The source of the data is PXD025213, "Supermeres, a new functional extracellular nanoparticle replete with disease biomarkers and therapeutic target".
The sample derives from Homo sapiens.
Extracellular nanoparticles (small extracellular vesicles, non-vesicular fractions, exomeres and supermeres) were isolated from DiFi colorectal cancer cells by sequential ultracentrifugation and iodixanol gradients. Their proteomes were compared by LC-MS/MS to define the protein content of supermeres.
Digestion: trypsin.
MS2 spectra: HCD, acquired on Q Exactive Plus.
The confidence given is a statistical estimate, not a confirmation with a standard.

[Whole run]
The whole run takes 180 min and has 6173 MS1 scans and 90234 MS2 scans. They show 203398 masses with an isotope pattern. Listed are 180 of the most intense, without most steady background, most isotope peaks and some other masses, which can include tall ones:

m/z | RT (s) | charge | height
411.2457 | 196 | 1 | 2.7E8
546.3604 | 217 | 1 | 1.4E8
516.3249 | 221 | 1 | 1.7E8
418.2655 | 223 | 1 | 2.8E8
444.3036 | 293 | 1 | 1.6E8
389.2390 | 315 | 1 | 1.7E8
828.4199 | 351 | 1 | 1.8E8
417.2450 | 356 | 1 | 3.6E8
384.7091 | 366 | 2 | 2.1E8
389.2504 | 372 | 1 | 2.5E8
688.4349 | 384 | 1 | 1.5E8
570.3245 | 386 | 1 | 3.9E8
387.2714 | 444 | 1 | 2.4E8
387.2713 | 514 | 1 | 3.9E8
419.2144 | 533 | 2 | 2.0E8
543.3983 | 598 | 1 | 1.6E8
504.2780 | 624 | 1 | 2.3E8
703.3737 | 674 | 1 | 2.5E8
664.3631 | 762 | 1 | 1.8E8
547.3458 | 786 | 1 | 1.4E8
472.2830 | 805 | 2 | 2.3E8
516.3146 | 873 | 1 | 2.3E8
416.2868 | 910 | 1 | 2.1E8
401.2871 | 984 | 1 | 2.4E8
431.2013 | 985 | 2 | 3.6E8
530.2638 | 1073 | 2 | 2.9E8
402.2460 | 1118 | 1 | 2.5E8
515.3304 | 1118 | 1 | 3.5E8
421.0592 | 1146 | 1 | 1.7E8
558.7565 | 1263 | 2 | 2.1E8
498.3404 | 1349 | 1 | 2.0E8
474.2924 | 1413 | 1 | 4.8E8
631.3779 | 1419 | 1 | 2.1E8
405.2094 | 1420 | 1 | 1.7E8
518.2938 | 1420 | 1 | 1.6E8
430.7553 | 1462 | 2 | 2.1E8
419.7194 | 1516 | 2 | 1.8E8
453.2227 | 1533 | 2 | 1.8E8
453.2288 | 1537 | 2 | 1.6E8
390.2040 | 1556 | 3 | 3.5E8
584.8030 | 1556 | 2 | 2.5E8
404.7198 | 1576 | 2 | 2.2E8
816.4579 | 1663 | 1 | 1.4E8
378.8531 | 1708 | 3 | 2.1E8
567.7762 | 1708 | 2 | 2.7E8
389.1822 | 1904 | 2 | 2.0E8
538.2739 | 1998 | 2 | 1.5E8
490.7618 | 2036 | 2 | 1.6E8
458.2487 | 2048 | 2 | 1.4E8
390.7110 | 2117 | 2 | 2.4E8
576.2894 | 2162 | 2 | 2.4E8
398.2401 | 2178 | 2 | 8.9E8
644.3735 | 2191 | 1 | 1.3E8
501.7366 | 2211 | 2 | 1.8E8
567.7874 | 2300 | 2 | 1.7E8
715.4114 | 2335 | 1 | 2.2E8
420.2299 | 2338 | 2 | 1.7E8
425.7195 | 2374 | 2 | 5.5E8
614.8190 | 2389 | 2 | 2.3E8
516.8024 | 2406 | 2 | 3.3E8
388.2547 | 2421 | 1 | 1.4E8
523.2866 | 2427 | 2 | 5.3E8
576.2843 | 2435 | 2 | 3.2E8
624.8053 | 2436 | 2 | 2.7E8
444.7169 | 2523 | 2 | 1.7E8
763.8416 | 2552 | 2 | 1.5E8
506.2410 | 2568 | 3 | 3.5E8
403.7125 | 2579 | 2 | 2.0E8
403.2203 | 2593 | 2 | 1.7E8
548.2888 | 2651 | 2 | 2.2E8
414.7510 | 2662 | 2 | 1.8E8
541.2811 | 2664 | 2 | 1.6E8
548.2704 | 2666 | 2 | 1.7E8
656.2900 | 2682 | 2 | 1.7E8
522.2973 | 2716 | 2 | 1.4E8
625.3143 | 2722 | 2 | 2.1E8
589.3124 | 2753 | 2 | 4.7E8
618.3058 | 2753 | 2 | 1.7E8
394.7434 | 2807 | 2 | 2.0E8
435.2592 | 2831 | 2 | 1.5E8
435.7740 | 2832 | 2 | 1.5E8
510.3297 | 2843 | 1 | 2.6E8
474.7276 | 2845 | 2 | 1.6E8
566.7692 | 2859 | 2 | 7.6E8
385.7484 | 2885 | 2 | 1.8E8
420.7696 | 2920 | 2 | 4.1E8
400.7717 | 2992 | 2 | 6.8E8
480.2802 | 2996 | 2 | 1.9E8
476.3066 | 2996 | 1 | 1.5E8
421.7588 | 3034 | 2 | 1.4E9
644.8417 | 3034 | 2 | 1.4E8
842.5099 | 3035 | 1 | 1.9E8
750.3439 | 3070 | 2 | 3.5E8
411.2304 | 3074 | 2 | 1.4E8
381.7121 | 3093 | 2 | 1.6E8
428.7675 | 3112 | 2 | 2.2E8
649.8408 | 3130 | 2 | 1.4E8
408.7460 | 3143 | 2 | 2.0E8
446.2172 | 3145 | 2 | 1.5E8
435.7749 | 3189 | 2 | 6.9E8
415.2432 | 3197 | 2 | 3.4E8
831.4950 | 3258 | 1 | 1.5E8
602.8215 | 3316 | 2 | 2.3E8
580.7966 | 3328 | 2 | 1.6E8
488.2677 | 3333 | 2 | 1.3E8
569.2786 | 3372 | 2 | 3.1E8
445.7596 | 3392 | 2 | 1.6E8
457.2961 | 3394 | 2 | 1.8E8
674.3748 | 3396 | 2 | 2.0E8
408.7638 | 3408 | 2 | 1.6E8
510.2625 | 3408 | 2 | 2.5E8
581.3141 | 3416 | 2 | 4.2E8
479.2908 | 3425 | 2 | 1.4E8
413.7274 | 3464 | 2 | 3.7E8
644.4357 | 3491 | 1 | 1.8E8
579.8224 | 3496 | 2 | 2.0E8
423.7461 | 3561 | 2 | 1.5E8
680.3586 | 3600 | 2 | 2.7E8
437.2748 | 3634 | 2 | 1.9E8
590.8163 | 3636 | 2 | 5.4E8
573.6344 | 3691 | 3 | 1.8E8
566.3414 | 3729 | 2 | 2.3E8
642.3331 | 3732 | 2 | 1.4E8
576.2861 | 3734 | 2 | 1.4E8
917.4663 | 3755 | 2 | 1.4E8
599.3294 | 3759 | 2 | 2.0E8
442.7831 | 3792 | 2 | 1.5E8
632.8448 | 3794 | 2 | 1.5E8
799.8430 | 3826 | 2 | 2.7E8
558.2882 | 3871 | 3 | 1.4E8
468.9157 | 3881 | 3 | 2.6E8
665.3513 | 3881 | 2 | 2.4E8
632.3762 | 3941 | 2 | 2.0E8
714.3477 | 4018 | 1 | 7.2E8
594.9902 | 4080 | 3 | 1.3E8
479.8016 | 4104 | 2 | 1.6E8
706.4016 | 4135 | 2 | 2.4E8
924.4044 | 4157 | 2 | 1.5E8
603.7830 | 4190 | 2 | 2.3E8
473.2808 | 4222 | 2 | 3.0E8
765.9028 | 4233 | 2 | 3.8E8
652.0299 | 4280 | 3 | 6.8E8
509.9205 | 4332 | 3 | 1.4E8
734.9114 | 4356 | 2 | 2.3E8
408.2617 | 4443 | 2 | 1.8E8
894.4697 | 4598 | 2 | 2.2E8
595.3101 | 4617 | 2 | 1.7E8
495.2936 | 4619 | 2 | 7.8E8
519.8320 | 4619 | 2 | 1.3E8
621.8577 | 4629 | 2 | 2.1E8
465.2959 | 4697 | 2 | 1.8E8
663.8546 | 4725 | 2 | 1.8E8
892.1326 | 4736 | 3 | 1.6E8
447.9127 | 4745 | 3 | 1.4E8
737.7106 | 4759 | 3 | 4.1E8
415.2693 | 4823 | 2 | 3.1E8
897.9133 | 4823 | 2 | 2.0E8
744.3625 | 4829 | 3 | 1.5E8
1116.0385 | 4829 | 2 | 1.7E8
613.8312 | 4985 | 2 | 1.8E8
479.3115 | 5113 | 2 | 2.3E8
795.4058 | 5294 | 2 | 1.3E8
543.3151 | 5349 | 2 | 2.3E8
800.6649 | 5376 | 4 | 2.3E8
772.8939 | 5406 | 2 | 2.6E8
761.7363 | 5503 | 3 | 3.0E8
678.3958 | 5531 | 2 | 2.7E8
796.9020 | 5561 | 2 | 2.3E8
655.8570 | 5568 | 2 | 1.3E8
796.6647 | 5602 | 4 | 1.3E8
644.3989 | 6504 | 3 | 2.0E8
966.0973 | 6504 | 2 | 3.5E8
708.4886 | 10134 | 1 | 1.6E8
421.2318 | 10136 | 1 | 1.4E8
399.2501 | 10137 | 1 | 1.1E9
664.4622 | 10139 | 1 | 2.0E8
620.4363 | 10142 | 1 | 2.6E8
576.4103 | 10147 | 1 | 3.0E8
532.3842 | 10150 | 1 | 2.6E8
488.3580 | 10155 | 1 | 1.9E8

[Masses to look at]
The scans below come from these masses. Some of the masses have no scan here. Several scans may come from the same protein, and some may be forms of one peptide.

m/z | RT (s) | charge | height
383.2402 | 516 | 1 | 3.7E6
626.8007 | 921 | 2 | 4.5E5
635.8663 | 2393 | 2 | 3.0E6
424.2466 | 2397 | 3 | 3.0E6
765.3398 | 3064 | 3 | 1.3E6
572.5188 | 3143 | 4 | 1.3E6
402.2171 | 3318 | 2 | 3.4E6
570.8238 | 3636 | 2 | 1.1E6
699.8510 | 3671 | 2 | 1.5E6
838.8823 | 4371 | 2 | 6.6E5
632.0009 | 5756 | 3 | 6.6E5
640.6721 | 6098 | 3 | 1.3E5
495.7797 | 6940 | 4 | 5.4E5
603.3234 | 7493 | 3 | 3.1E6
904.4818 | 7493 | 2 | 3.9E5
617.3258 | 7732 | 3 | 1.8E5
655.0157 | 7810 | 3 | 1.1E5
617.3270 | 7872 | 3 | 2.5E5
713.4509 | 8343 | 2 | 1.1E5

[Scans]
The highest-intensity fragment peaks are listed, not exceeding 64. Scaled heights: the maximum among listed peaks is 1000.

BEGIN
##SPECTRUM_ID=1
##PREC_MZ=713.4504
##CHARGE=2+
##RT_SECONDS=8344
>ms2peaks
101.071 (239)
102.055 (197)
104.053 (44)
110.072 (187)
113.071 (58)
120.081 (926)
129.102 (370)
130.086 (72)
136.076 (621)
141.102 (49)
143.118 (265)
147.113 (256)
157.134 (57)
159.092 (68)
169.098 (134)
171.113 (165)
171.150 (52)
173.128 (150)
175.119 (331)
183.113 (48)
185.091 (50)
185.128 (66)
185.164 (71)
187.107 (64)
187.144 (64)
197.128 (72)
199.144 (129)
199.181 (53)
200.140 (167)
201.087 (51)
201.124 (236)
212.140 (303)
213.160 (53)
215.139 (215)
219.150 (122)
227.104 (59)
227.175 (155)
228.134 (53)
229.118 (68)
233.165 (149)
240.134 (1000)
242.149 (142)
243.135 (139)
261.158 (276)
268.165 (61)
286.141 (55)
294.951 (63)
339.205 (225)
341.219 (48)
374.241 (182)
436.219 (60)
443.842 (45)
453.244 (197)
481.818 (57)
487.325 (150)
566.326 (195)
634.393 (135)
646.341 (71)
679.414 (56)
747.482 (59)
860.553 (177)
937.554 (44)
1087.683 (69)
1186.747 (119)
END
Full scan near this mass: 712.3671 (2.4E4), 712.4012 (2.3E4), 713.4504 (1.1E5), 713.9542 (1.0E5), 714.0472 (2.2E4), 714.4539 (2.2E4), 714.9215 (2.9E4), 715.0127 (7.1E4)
Match: [Delta:H(2)C(2)]-VNVNLLIFLLNK (prob. 90%)
Source protein: Ras GTPase-activating-like protein IQGAP1 (IQGAP1, P46940) (or a close relative)
Annotation: 120.081 imm. F | 129.102 y1-H2O+ | 130.086 y1-NH3+ | 147.113 y1+ | 199.181 internal LL-CO | 200.140 internal NL-CO | 212.140 a2+ | 227.175 internal LL | 228.134 internal NL | 240.134 b2+ | 261.158 y2+ | 339.205 b3+ | 341.219 internal NLL | 374.241 y3+ | 436.219 b4-NH3+ | 453.244 b4+ | 487.325 y4+ | 566.326 b5+ | 634.393 y5+ | 679.414 b6+ | 747.482 y6+ | 860.553 y7+ | 1087.683 y9+ | 1186.747 y10+

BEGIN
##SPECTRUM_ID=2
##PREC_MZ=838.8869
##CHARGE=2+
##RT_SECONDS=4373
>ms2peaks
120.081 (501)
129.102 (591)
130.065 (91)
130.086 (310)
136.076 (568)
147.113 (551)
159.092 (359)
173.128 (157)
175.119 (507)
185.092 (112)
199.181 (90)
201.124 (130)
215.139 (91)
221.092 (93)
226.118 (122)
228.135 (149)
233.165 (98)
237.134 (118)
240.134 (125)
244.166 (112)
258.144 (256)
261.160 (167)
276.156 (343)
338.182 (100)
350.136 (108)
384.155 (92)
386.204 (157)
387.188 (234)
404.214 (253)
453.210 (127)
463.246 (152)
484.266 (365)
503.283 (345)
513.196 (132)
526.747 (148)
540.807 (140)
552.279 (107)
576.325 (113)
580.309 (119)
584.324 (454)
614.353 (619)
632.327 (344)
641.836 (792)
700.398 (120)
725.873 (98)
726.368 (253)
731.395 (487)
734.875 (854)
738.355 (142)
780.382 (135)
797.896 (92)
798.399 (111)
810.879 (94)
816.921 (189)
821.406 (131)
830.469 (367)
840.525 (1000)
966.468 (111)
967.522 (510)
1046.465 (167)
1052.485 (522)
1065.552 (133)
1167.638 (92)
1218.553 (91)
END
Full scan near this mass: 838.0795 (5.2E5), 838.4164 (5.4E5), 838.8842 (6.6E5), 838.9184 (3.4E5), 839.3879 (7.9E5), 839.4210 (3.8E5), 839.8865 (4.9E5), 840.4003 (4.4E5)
Match: GC[Trioxidation]WDSIHVVEVQEK (prob. 90%)
Source protein: F-actin-capping protein subunit beta (CAPZB, P47756)
Annotation: 129.102 y1-H2O+ | 130.086 y1-NH3+ | 147.113 y1+ | 159.092 imm. W | 173.128 internal SI-CO | 201.124 internal SI | 228.135 internal VQ | 237.134 internal HV | 258.144 y2-H2O+ | 276.156 y2+ | 338.182 internal SIH | 386.204 y3-H2O+ | 387.188 y3-NH3+ | 404.214 y3+ | 453.210 internal DSIH | 484.266 y8++ | 503.283 y4+ | 540.807 y9++ | 584.324 y10++ | 632.327 y5+ | 641.836 y11++ | 725.873 y12-H2O++ | 726.368 y12-NH3++ | 731.395 y6+ | 734.875 y12++ | 830.469 y7+ | 967.522 y8+ | 1167.638 y10+

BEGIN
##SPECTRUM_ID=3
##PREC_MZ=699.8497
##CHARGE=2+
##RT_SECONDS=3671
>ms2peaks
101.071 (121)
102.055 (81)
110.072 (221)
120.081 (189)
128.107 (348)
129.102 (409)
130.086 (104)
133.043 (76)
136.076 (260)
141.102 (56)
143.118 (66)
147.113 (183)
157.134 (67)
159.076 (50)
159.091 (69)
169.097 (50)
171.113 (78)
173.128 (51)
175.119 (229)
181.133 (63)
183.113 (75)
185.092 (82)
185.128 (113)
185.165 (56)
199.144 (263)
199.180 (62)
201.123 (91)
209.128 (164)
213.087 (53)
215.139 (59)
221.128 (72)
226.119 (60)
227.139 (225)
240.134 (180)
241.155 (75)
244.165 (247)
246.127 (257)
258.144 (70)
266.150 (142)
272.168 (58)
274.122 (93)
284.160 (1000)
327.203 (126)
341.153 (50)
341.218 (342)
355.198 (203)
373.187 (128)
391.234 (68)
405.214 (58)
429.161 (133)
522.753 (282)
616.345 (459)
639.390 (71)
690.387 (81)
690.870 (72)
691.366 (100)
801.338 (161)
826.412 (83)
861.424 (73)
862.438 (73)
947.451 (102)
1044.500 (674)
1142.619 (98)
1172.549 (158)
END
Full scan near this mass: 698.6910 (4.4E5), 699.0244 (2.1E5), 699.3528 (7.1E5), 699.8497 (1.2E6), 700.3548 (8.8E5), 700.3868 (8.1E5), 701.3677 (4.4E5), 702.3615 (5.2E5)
Match: [Acetyl]-LAGAPSEDPQFPK (prob. 80%) or something else (prob. 20%)
Source protein: Sulfhydryl oxidase 1 (QSOX1, O00391), if the peptide is right
Annotation: 101.071 imm. Q | 102.055 imm. E | 120.081 imm. F | 128.107 a1+ | 129.102 y1-H2O+ | 130.086 y1-NH3+ | 141.102 internal AP-CO | 147.113 y1+ | 169.097 internal AP | 185.092 internal PS | 199.144 a2+ | 209.128 b2-H2O+ | 213.087 internal DP | 226.119 internal PQ | 227.139 b2+ | 244.165 y2+ | 266.150 b3-H2O+ | 284.160 b3+ | 327.203 a4+ | 355.198 b4+ | 373.187 internal PQF | 391.234 y3+ | 429.161 internal PSED | 522.753 y9++ | 616.345 y5+ | 947.451 y8+ | 1044.500 y9+ | 1172.549 y11+

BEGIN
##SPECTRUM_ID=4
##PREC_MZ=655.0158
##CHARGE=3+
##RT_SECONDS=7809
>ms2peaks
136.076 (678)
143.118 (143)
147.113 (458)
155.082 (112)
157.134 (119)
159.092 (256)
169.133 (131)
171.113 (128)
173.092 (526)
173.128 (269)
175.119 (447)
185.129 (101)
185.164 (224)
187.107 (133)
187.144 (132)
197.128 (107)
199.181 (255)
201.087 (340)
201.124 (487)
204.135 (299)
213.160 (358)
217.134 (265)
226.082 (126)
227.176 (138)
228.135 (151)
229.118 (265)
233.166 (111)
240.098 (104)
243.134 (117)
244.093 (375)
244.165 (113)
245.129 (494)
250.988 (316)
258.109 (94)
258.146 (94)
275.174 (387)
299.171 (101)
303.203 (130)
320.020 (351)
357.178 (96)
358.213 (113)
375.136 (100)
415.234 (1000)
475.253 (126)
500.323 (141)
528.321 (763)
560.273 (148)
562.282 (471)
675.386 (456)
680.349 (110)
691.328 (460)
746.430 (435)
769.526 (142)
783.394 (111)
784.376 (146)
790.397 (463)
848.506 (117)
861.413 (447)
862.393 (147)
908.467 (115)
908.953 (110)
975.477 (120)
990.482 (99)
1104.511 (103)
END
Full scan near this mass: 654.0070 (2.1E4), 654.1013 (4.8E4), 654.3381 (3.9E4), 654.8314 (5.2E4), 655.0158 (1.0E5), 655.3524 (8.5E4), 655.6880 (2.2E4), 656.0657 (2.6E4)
Match: [Delta:H(2)C(2)]-FALGIFAINEAVESGDVGK (prob. 90%)
Source protein: Ras GTPase-activating-like protein IQGAP1 (IQGAP1, P46940)
Annotation: 147.113 y1+ | 187.107 y2-NH3+ | 204.135 y2+ | 217.134 a2+ | 245.129 b2+ | 299.171 internal AIN | 303.203 y3+ | 357.178 internal INE | 358.213 b3+ | 415.234 b4+ | 475.253 y5+ | 500.323 a5+ | 528.321 b5+ | 562.282 y6+ | 675.386 b6+ | 691.328 y7+ | 746.430 b7+ | 790.397 y8+ | 990.482 y10+ | 1104.511 y11+

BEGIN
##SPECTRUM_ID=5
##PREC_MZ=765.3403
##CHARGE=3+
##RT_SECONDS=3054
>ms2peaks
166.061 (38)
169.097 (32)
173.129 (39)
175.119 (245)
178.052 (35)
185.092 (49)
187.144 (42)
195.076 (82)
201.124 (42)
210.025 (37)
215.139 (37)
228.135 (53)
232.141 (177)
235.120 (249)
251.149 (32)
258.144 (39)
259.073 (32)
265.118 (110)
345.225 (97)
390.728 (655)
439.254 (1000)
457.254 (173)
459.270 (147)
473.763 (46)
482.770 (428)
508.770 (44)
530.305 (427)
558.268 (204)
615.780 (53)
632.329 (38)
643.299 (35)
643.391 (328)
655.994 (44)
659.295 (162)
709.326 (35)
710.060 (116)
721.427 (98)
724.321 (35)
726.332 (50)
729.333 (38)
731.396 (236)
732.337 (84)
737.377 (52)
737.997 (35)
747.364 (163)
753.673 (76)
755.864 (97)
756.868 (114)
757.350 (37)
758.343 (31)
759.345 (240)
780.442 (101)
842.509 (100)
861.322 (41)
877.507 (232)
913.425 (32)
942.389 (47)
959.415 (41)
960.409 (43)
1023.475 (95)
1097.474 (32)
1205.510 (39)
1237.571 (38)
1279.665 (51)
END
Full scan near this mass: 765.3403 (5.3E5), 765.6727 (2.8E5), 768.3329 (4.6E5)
Match: QM[Oxidation]EKDETVSDC[Trioxidation]SPHIANIGR (prob. 90%)
Source protein: F-actin-capping protein subunit beta (CAPZB, P47756)
Annotation: 173.129 internal TV-CO | 175.119 y1+ | 185.092 internal SP | 201.124 internal TV | 228.135 internal NI | 232.141 y2+ | 235.120 internal PH | 251.149 internal HI | 258.144 internal EK | 259.073 b2-NH3+ | 345.225 y3+ | 390.728 y7++ | 439.254 y8++ | 459.270 y4+ | 473.763 y9-H2O++ | 482.770 y9++ | 530.305 y5+ | 558.268 y10++ | 615.780 y11++ | 643.391 y6+ | 659.295 y12++ | 780.442 y7+ | 861.322 b7-NH3+ | 877.507 y8+ | 913.425 b8-CH4SO+ | 959.415 b8-H2O+ | 960.409 b8-NH3+

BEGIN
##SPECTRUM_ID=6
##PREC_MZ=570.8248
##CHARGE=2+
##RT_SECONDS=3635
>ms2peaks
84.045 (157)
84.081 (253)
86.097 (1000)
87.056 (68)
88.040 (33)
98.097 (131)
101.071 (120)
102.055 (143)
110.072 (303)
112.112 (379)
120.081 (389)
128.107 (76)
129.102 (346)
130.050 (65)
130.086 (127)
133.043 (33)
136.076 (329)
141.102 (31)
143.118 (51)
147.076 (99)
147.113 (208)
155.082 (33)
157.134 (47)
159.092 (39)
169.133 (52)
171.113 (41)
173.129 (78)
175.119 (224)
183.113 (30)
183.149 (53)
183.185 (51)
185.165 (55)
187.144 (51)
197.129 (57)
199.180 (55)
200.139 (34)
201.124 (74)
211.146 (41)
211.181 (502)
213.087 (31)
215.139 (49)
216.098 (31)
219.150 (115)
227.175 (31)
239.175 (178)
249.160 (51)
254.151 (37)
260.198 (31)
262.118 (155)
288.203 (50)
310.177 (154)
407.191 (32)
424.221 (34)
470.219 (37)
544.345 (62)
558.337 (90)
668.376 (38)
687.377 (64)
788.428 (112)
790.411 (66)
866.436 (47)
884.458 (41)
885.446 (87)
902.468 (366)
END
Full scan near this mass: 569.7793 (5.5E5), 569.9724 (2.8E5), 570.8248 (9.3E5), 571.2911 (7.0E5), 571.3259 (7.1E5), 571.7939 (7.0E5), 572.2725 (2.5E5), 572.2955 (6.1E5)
Match: [Delta:H(2)C(2)]-VLNTEANVVR (prob. 65%) or something else (prob. 35%)
Source protein: Sulfhydryl oxidase 1 (QSOX1, O00391), if the peptide is right
Annotation: 84.045 imm. E-H2O | 86.097 imm. L/I | 87.056 imm. N | 98.097 a1+ | 102.055 imm. E | 175.119 y1+ | 211.181 a2+ | 239.175 b2+ | 558.337 y5+ | 687.377 y6+ | 788.428 y7+ | 884.458 y8-H2O+ | 885.446 y8-NH3+ | 902.468 y8+

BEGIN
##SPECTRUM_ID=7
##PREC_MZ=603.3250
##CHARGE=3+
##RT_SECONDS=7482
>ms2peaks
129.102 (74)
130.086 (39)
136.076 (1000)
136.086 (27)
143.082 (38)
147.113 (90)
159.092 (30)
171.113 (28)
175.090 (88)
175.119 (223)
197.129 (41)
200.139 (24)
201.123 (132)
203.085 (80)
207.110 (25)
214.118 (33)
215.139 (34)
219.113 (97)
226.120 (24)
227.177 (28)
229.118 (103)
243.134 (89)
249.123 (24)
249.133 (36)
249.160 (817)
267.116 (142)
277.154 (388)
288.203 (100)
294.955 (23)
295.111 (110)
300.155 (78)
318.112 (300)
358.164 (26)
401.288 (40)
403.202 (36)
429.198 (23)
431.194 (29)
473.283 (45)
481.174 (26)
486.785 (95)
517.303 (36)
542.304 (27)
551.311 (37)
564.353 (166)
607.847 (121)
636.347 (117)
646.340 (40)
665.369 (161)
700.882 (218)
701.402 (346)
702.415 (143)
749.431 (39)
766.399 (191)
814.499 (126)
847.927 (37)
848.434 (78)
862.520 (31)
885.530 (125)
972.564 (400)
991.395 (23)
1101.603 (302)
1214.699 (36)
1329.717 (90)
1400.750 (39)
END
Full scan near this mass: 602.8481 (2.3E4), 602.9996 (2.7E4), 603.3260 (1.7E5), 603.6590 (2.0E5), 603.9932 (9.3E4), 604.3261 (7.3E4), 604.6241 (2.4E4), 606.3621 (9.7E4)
Match: IYMADLESALHYILR (prob. 99%)
Source protein: Sulfhydryl oxidase 1 (QSOX1, O00391)
Annotation: 136.076 imm. Y | 175.090 internal MA-CO | 175.119 y1+ | 201.123 internal DL-CO | 203.085 internal MA | 215.139 internal LE-CO | 227.177 internal IL | 229.118 internal DL | 243.134 internal LE | 249.160 a2+ | 267.116 internal YM-CO | 277.154 b2+ | 288.203 y2+ | 295.111 internal YM | 300.155 internal ADL | 318.112 internal MAD | 358.164 internal DLE | 401.288 y3+ | 429.198 internal ADLE | 431.194 internal MADL | 481.174 internal YMAD | 486.785 y8++ | 542.304 y9-H2O++ | 551.311 y9++ | 564.353 y4+ | 607.847 y10++ | 665.369 y11++ | 700.882 y12++ | 701.402 y5+ | 766.399 y13++ | 814.499 y6+ | 847.927 y14++ | 885.530 y7+ | 972.564 y8+ | 1101.603 y9+ | 1214.699 y10+ | 1329.717 y11+ | 1400.750 y12+
Probable co-eluting peptide: LYNTLDDLLLYINAR, 3+, precursor 604.00. Ions: 473.283 y4+ | 636.347 y5+ | 749.431 y6+ | 862.520 y7+

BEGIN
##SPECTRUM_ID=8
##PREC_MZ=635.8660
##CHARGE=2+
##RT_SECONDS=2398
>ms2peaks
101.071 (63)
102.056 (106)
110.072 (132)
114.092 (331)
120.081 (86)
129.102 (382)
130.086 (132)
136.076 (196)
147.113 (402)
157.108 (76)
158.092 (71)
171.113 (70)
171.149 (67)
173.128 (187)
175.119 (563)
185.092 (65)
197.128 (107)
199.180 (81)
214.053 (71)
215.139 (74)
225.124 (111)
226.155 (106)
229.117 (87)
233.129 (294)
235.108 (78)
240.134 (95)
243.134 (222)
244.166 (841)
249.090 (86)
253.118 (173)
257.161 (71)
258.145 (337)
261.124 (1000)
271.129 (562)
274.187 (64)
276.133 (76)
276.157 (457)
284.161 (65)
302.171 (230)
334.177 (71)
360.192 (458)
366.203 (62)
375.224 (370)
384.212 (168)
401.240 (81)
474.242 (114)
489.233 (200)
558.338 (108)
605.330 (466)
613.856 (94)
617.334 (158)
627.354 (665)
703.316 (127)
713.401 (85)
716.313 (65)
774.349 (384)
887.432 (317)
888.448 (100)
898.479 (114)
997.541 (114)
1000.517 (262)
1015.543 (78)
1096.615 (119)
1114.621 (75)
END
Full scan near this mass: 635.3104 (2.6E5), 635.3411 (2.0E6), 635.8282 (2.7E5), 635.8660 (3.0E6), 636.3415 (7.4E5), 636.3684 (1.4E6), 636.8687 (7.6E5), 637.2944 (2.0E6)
Match: RVLNTEANVVR (prob. 99%)
Source protein: Sulfhydryl oxidase 1 (QSOX1, O00391)
Annotation: 102.056 imm. E | 157.108 y1-H2O+ | 158.092 y1-NH3+ | 175.119 y1+ | 257.161 y2-NH3+ | 274.187 y2+ | 284.161 b5-NH3++ | 384.212 b7-NH3++ | 558.338 y5+ | 627.354 p-NH3++ | 713.401 b6+ | 898.479 b8+ | 997.541 b9+ | 1015.543 y9+ | 1096.615 b10+ | 1114.621 y10+

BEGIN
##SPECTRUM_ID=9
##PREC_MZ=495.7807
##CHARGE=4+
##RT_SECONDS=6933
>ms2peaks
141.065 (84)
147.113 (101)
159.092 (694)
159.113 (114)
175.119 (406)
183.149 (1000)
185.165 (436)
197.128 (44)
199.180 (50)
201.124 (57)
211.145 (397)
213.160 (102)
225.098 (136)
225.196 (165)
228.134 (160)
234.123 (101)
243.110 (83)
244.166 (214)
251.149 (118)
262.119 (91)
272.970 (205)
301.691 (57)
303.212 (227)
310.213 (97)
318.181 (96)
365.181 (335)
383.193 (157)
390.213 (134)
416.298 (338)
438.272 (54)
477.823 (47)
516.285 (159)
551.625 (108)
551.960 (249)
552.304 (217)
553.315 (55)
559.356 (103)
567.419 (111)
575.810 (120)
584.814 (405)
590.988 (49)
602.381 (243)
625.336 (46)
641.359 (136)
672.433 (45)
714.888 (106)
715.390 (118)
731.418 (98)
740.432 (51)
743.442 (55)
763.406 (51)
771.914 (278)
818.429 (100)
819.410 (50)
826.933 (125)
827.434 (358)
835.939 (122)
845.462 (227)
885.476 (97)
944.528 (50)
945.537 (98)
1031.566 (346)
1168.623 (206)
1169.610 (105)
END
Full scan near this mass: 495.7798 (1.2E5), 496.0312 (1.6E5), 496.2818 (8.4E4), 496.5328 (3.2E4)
Match: PLVQNFLHSVNEWLKR (prob. 99%)
Source protein: Sulfhydryl oxidase 1 (QSOX1, O00391)
Annotation: 159.092 imm. W | 175.119 y1+ | 183.149 a2+ | 185.165 internal LV-CO | 211.145 b2+ | 213.160 internal LV | 225.098 internal HS | 228.134 internal VQ | 234.123 internal NF-CO | 243.110 internal QN | 251.149 internal LH | 262.119 internal NF | 301.691 y4++ | 303.212 y2+ | 310.213 b3+ | 390.213 y9+++ | 416.298 y3+ | 438.272 b4+ | 516.285 y8++ | 575.810 y9-H2O++ | 584.814 y9++ | 602.381 y4+ | 625.336 b11++ | 641.359 y10++ | 714.888 y11++ | 715.390 y11++ M+1 | 731.418 y5+ | 763.406 y12-NH3++ | 771.914 y12++ | 826.933 y13-H2O++ | 827.434 y13-NH3++ | 835.939 y13++ | 845.462 y6+ | 885.476 y14++ | 944.528 y7+ | 1031.566 y8+ | 1168.623 y9+

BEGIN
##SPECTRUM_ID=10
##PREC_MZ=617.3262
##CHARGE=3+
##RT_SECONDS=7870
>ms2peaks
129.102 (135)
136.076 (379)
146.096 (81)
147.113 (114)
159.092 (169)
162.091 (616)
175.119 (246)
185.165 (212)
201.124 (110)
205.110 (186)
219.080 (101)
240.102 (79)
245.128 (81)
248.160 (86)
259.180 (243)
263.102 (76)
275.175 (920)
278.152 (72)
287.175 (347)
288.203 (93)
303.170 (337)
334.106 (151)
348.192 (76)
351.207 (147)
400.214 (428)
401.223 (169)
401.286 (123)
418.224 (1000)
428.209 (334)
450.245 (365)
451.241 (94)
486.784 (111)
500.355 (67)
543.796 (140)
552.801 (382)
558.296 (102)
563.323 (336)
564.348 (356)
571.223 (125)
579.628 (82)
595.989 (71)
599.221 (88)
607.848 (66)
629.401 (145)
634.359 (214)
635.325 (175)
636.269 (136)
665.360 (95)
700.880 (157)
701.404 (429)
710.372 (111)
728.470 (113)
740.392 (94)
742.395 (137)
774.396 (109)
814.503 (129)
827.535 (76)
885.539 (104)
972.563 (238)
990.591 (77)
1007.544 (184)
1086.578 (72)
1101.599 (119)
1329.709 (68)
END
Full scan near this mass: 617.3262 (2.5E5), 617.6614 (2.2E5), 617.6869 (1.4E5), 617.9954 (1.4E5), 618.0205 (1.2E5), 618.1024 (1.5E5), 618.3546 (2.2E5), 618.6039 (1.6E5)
Relative to scan 7, the neutral mass is about 42.00 Da heavier. The peaks in common include scan 7's y5+, y8+, y8++, y9+, y10++, y11+, y11++ and y12++.
Match: [Delta:H(2)C(2)]-IYM[Oxidation]ADLESALHYILR (prob. 80%) or something else (prob. 20%)
Source protein: Sulfhydryl oxidase 1 (QSOX1, O00391), if the peptide is right
Annotation: 136.076 imm. Y | 175.119 y1+ | 275.175 a2+ | 288.203 y2+ | 303.170 b2+ | 334.106 internal M[Oxidation]AD | 351.207 y5++ | 401.286 y3+ | 486.784 y8++ | 564.348 y4+ | 595.989 p-CH4SO+++ | 607.848 y10++ | 636.269 b5+ | 665.360 y11++ | 700.880 y12++ | 701.404 y5+ | 742.395 y13-CH4SO++ | 774.396 y13++ | 972.563 y8+ | 1101.599 y9+ | 1329.709 y11+

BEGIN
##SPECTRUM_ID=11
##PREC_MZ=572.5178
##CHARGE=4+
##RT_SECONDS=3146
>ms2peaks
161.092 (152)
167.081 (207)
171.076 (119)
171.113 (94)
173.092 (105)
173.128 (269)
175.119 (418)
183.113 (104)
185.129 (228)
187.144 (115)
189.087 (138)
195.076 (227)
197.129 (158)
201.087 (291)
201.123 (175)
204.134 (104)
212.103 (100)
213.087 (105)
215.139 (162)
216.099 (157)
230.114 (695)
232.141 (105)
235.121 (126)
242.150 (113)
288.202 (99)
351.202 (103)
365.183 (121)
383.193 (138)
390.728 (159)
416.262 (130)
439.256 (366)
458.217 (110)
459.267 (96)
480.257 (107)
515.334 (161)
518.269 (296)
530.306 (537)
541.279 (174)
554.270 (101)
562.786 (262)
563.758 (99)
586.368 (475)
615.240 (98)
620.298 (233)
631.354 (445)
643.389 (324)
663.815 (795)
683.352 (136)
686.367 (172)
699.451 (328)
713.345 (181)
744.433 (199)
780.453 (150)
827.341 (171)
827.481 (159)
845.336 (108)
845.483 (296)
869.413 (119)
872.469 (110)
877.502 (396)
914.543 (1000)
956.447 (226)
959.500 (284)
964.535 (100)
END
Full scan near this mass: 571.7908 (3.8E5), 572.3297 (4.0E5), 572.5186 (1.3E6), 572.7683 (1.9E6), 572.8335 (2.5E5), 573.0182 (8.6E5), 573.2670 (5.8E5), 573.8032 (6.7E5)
Against scan 5, this peptide measures about 6.96 Da lighter. Recurring here: scan 5's y2+, y4+, y5+, y6+, y7+, y7++, y8+ and y8++.
Match: QMEKDETVSDC[Carbamidomethyl]SPHIANIGR (prob. 99%)
Source protein: F-actin-capping protein subunit beta (CAPZB, P47756)
Annotation: 175.119 y1+ | 232.141 y2+ | 390.728 y7++ | 439.256 y8++ | 459.267 y4+ | 530.306 y5+ | 554.270 y10-NH3++ | 562.786 y10++ | 615.240 b5-NH3+ | 620.298 y11++ | 643.389 y6+ | 663.815 y12++ | 713.345 y13++ | 780.453 y7+ | 845.336 b7-NH3+ | 877.502 y8+ | 964.535 y9+

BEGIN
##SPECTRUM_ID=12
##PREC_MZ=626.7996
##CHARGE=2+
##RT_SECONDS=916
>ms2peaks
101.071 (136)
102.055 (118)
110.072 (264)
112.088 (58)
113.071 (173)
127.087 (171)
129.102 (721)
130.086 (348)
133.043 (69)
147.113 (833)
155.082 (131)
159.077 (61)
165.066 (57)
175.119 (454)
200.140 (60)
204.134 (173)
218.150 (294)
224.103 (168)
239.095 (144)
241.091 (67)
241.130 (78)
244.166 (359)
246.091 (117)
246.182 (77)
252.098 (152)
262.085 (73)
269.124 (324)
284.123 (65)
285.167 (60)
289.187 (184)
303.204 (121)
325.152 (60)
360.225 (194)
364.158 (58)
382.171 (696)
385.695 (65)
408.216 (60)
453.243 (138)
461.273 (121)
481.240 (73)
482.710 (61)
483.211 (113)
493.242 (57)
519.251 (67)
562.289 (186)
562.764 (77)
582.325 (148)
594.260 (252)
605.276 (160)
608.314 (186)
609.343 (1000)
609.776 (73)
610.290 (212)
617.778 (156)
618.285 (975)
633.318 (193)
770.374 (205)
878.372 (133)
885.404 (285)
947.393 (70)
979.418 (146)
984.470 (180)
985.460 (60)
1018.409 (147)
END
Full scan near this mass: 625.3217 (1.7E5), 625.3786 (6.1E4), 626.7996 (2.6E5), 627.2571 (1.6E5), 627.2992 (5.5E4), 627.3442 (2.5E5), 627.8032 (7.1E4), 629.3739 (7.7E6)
Match: [Delta:H(2)C(2)]-QNVDHSQEAAK (prob. 85%) or something else (prob. 15%)
Source protein: Sulfhydryl oxidase 1 (QSOX1, O00391)
Annotation: 101.071 imm. Q | 102.055 imm. E | 110.072 imm. H | 127.087 a1+ | 129.102 y1-H2O+ | 130.086 y1-NH3+ | 147.113 y1+ | 155.082 b1+ | 200.140 y2-H2O+ | 218.150 y2+ | 241.130 a2+ | 252.098 b2-NH3+ | 269.124 b2+ | 289.187 y3+ | 385.695 y7++ | 482.710 b8++ | 483.211 b4+ | 618.285 p-NH3++ | 633.318 y6+ | 770.374 y7+ | 885.404 y8+ | 947.393 b8-NH3+ | 984.470 y9+ | 1018.409 b9-NH3+

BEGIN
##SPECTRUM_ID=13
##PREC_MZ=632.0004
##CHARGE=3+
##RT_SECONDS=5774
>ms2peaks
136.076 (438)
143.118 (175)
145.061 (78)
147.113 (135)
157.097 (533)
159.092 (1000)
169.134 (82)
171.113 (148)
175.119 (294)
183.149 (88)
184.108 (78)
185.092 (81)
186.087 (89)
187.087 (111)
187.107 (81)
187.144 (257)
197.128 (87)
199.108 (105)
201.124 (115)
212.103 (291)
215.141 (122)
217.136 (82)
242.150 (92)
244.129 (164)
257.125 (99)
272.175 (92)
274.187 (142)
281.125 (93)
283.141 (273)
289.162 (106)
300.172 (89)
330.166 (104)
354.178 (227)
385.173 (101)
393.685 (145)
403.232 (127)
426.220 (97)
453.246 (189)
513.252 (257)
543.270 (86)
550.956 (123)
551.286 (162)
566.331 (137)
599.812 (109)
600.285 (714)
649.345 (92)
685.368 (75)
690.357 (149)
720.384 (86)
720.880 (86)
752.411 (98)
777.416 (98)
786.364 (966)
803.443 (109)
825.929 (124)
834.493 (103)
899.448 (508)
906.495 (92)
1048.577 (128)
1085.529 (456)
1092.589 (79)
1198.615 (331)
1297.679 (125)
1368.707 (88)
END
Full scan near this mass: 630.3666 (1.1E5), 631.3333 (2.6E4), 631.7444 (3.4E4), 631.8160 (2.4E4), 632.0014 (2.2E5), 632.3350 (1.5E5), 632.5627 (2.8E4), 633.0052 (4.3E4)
Match: VGSPNAAVLWLWSSHNR (prob. 99%)
Source protein: Sulfhydryl oxidase 1 (QSOX1, O00391)
Annotation: 143.118 internal AV-CO | 145.061 internal GS | 157.097 b2+ | 159.092 imm. W | 171.113 internal AV | 175.119 y1+ | 184.108 internal PN-CO | 185.092 internal SP | 186.087 internal NA | 212.103 internal PN | 242.150 internal AAV | 244.129 b3+ | 257.125 internal NAA | 272.175 internal LW-CO | 283.141 internal PNA | 289.162 y2+ | 300.172 internal LW | 354.178 internal PNAA | 385.173 y6-NH3++ | 393.685 y6++ | 426.220 y3+ | 453.246 internal PNAAV | 513.252 y4+ | 543.270 y8++ | 550.956 y14+++ | 551.286 y14+++ M+1 | 566.331 internal PNAAVL | 599.812 y9++ | 600.285 y5+ | 649.345 y10++ | 720.384 y12++ | 720.880 y12++ M+1 | 786.364 y6+ | 825.929 y14++ | 899.448 y7+ | 1085.529 y8+ | 1198.615 y9+ | 1297.679 y10+ | 1368.707 y11+

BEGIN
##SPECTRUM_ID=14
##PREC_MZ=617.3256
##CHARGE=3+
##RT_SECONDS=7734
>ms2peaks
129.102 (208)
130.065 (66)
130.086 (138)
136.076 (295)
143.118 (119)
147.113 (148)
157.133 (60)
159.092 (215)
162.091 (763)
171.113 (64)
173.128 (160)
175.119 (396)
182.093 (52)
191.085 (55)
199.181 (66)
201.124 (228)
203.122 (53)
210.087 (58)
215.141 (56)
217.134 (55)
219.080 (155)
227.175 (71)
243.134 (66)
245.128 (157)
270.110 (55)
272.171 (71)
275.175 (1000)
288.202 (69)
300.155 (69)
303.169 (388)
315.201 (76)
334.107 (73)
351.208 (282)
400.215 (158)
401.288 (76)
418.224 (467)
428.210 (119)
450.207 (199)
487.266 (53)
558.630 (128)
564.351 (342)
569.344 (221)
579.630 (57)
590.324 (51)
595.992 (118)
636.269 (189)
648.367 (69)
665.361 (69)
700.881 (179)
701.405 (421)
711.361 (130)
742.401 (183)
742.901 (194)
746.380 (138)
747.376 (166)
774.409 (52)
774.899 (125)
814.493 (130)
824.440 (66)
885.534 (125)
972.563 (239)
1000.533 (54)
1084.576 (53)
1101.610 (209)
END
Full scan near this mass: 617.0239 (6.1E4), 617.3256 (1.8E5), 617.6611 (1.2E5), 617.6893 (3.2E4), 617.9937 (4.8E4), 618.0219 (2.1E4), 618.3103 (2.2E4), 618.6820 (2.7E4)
Against scan 7, the neutral mass is about 42.00 Da heavier. Shared peaks include that scan's y4+, y5+, y6+, y7+, y8+, y9+, y11++ and y12++.
Match: [Delta:H(2)C(2)]-IYM[Oxidation]ADLESALHYILR (prob. 90%)
Source protein: Sulfhydryl oxidase 1 (QSOX1, O00391)
Annotation: 136.076 imm. Y | 175.119 y1+ | 191.085 internal M[Oxidation]A-CO | 199.181 internal IL-CO | 215.141 internal LE-CO | 219.080 internal M[Oxidation]A | 227.175 internal IL | 243.134 internal LE | 275.175 a2+ | 288.202 y2+ | 300.155 internal ADL | 303.169 b2+ | 334.107 internal M[Oxidation]AD | 351.208 y5++ | 401.288 y3+ | 450.207 b3+ | 564.351 y4+ | 595.992 p-CH4SO+++ | 636.269 b5+ | 665.361 y11++ | 700.881 y12++ | 701.405 y5+ | 742.401 y13-CH4SO++ | 742.901 y13-CH4SO++ M+1 | 774.409 y13++ | 814.493 y6+ | 885.534 y7+ | 972.563 y8+ | 1084.576 y9-NH3+ | 1101.610 y9+

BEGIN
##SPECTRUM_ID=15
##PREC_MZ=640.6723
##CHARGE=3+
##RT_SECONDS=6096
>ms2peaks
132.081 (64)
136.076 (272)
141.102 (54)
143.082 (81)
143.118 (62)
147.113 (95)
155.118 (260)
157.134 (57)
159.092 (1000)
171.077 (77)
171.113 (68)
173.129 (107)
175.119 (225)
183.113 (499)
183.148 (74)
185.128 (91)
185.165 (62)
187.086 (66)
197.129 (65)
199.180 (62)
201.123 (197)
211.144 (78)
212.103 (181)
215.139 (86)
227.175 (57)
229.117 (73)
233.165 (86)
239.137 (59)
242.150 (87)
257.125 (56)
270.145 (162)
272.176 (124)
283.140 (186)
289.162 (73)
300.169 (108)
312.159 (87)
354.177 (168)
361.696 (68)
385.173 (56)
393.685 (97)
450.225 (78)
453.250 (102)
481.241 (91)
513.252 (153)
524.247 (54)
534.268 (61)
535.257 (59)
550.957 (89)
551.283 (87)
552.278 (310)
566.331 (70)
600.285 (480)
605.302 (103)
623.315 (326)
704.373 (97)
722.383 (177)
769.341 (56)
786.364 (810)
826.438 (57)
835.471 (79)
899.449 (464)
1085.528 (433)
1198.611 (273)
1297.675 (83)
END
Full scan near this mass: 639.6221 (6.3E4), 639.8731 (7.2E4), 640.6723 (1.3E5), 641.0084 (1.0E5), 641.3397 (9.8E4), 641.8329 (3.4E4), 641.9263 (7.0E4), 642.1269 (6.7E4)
Compared with scan 13, the neutral mass is about 26.02 Da heavier. Shared peaks include scan 13's y5+, y6+, y6++, y7+, y8+, y9+, y10+ and y14+++. Moved by the same mass: that scan's b2+ to 183.113, b3+ to 270.145.
Match: [Delta:H(2)C(2)]-VGSPNAAVLWLWSSHNR (prob. 85%) or something else (prob. 15%)
Source protein: Sulfhydryl oxidase 1 (QSOX1, O00391)
Annotation: 143.082 internal AA | 143.118 internal AV-CO | 155.118 a2+ | 159.092 imm. W | 171.113 internal AV | 175.119 y1+ | 183.113 b2+ | 212.103 internal PN | 242.150 a3+ | 257.125 internal NAA | 270.145 b3+ | 272.176 internal LW-CO | 283.140 internal PNA | 289.162 y2+ | 300.169 internal LW | 354.177 internal PNAA | 385.173 y6-NH3++ | 393.685 y6++ | 450.225 y7++ | 481.241 b5+ | 513.252 y4+ | 534.268 b6-H2O+ | 550.957 y14+++ | 552.278 b6+ | 566.331 internal PNAAVL | 600.285 y5+ | 605.302 b7-H2O+ | 623.315 b7+ | 704.373 b8-H2O+ | 722.383 b8+ | 769.341 y6-NH3+ | 786.364 y6+ | 835.471 b9+ | 899.449 y7+ | 1085.528 y8+ | 1198.611 y9+ | 1297.675 y10+

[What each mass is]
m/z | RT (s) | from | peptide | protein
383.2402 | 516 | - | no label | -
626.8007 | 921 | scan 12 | [Delta:H(2)C(2)]-QNVDHSQEAAK | QSOX1
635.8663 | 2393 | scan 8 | RVLNTEANVVR | QSOX1
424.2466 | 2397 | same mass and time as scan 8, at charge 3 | RVLNTEANVVR | QSOX1
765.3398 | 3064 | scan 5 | QM[Oxidation]EKDETVSDC[Trioxidation]SPHIANIGR | CAPZB
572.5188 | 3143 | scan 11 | QMEKDETVSDC[Carbamidomethyl]SPHIANIGR | CAPZB
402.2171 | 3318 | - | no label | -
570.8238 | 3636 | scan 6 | [Delta:H(2)C(2)]-VLNTEANVVR (uncertain) | QSOX1, if the peptide is right
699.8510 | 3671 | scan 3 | [Acetyl]-LAGAPSEDPQFPK (uncertain) | QSOX1, if the peptide is right
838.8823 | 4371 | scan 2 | GC[Trioxidation]WDSIHVVEVQEK | CAPZB
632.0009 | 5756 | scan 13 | VGSPNAAVLWLWSSHNR | QSOX1
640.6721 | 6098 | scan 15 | [Delta:H(2)C(2)]-VGSPNAAVLWLWSSHNR | QSOX1
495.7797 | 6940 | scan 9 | PLVQNFLHSVNEWLKR | QSOX1
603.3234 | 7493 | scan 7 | IYMADLESALHYILR | QSOX1
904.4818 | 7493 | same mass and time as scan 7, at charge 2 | IYMADLESALHYILR | QSOX1
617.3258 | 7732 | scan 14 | [Delta:H(2)C(2)]-IYM[Oxidation]ADLESALHYILR | QSOX1
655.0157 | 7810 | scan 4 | [Delta:H(2)C(2)]-FALGIFAINEAVESGDVGK | IQGAP1
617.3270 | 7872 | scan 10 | [Delta:H(2)C(2)]-IYM[Oxidation]ADLESALHYILR (uncertain) | QSOX1, if the peptide is right
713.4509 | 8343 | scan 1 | [Delta:H(2)C(2)]-VNVNLLIFLLNK | IQGAP1 (or a close relative)

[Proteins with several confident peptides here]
- Scans 1 and 4: 2 peptides of Ras GTPase-activating-like protein IQGAP1 (IQGAP1, P46940). These scans cover residues 623-641 and 1641-1652 of its 1657 residues. 1 of the peptides could also come from a close relative.
- Scans 2, 5 and 11: 2 peptides of F-actin-capping protein subunit beta (CAPZB, P47756). These scans cover residues 146-159 and 196-215 of its 272 residues.
- Scans 7, 8, 9, 12, 13, 14 and 15: 5 peptides of Sulfhydryl oxidase 1 (QSOX1, O00391). These scans cover residues 217-227, 299-313, 345-360, 421-431 and 467-483 of its 747 residues. Scans 3, 6 and 10 may belong here too.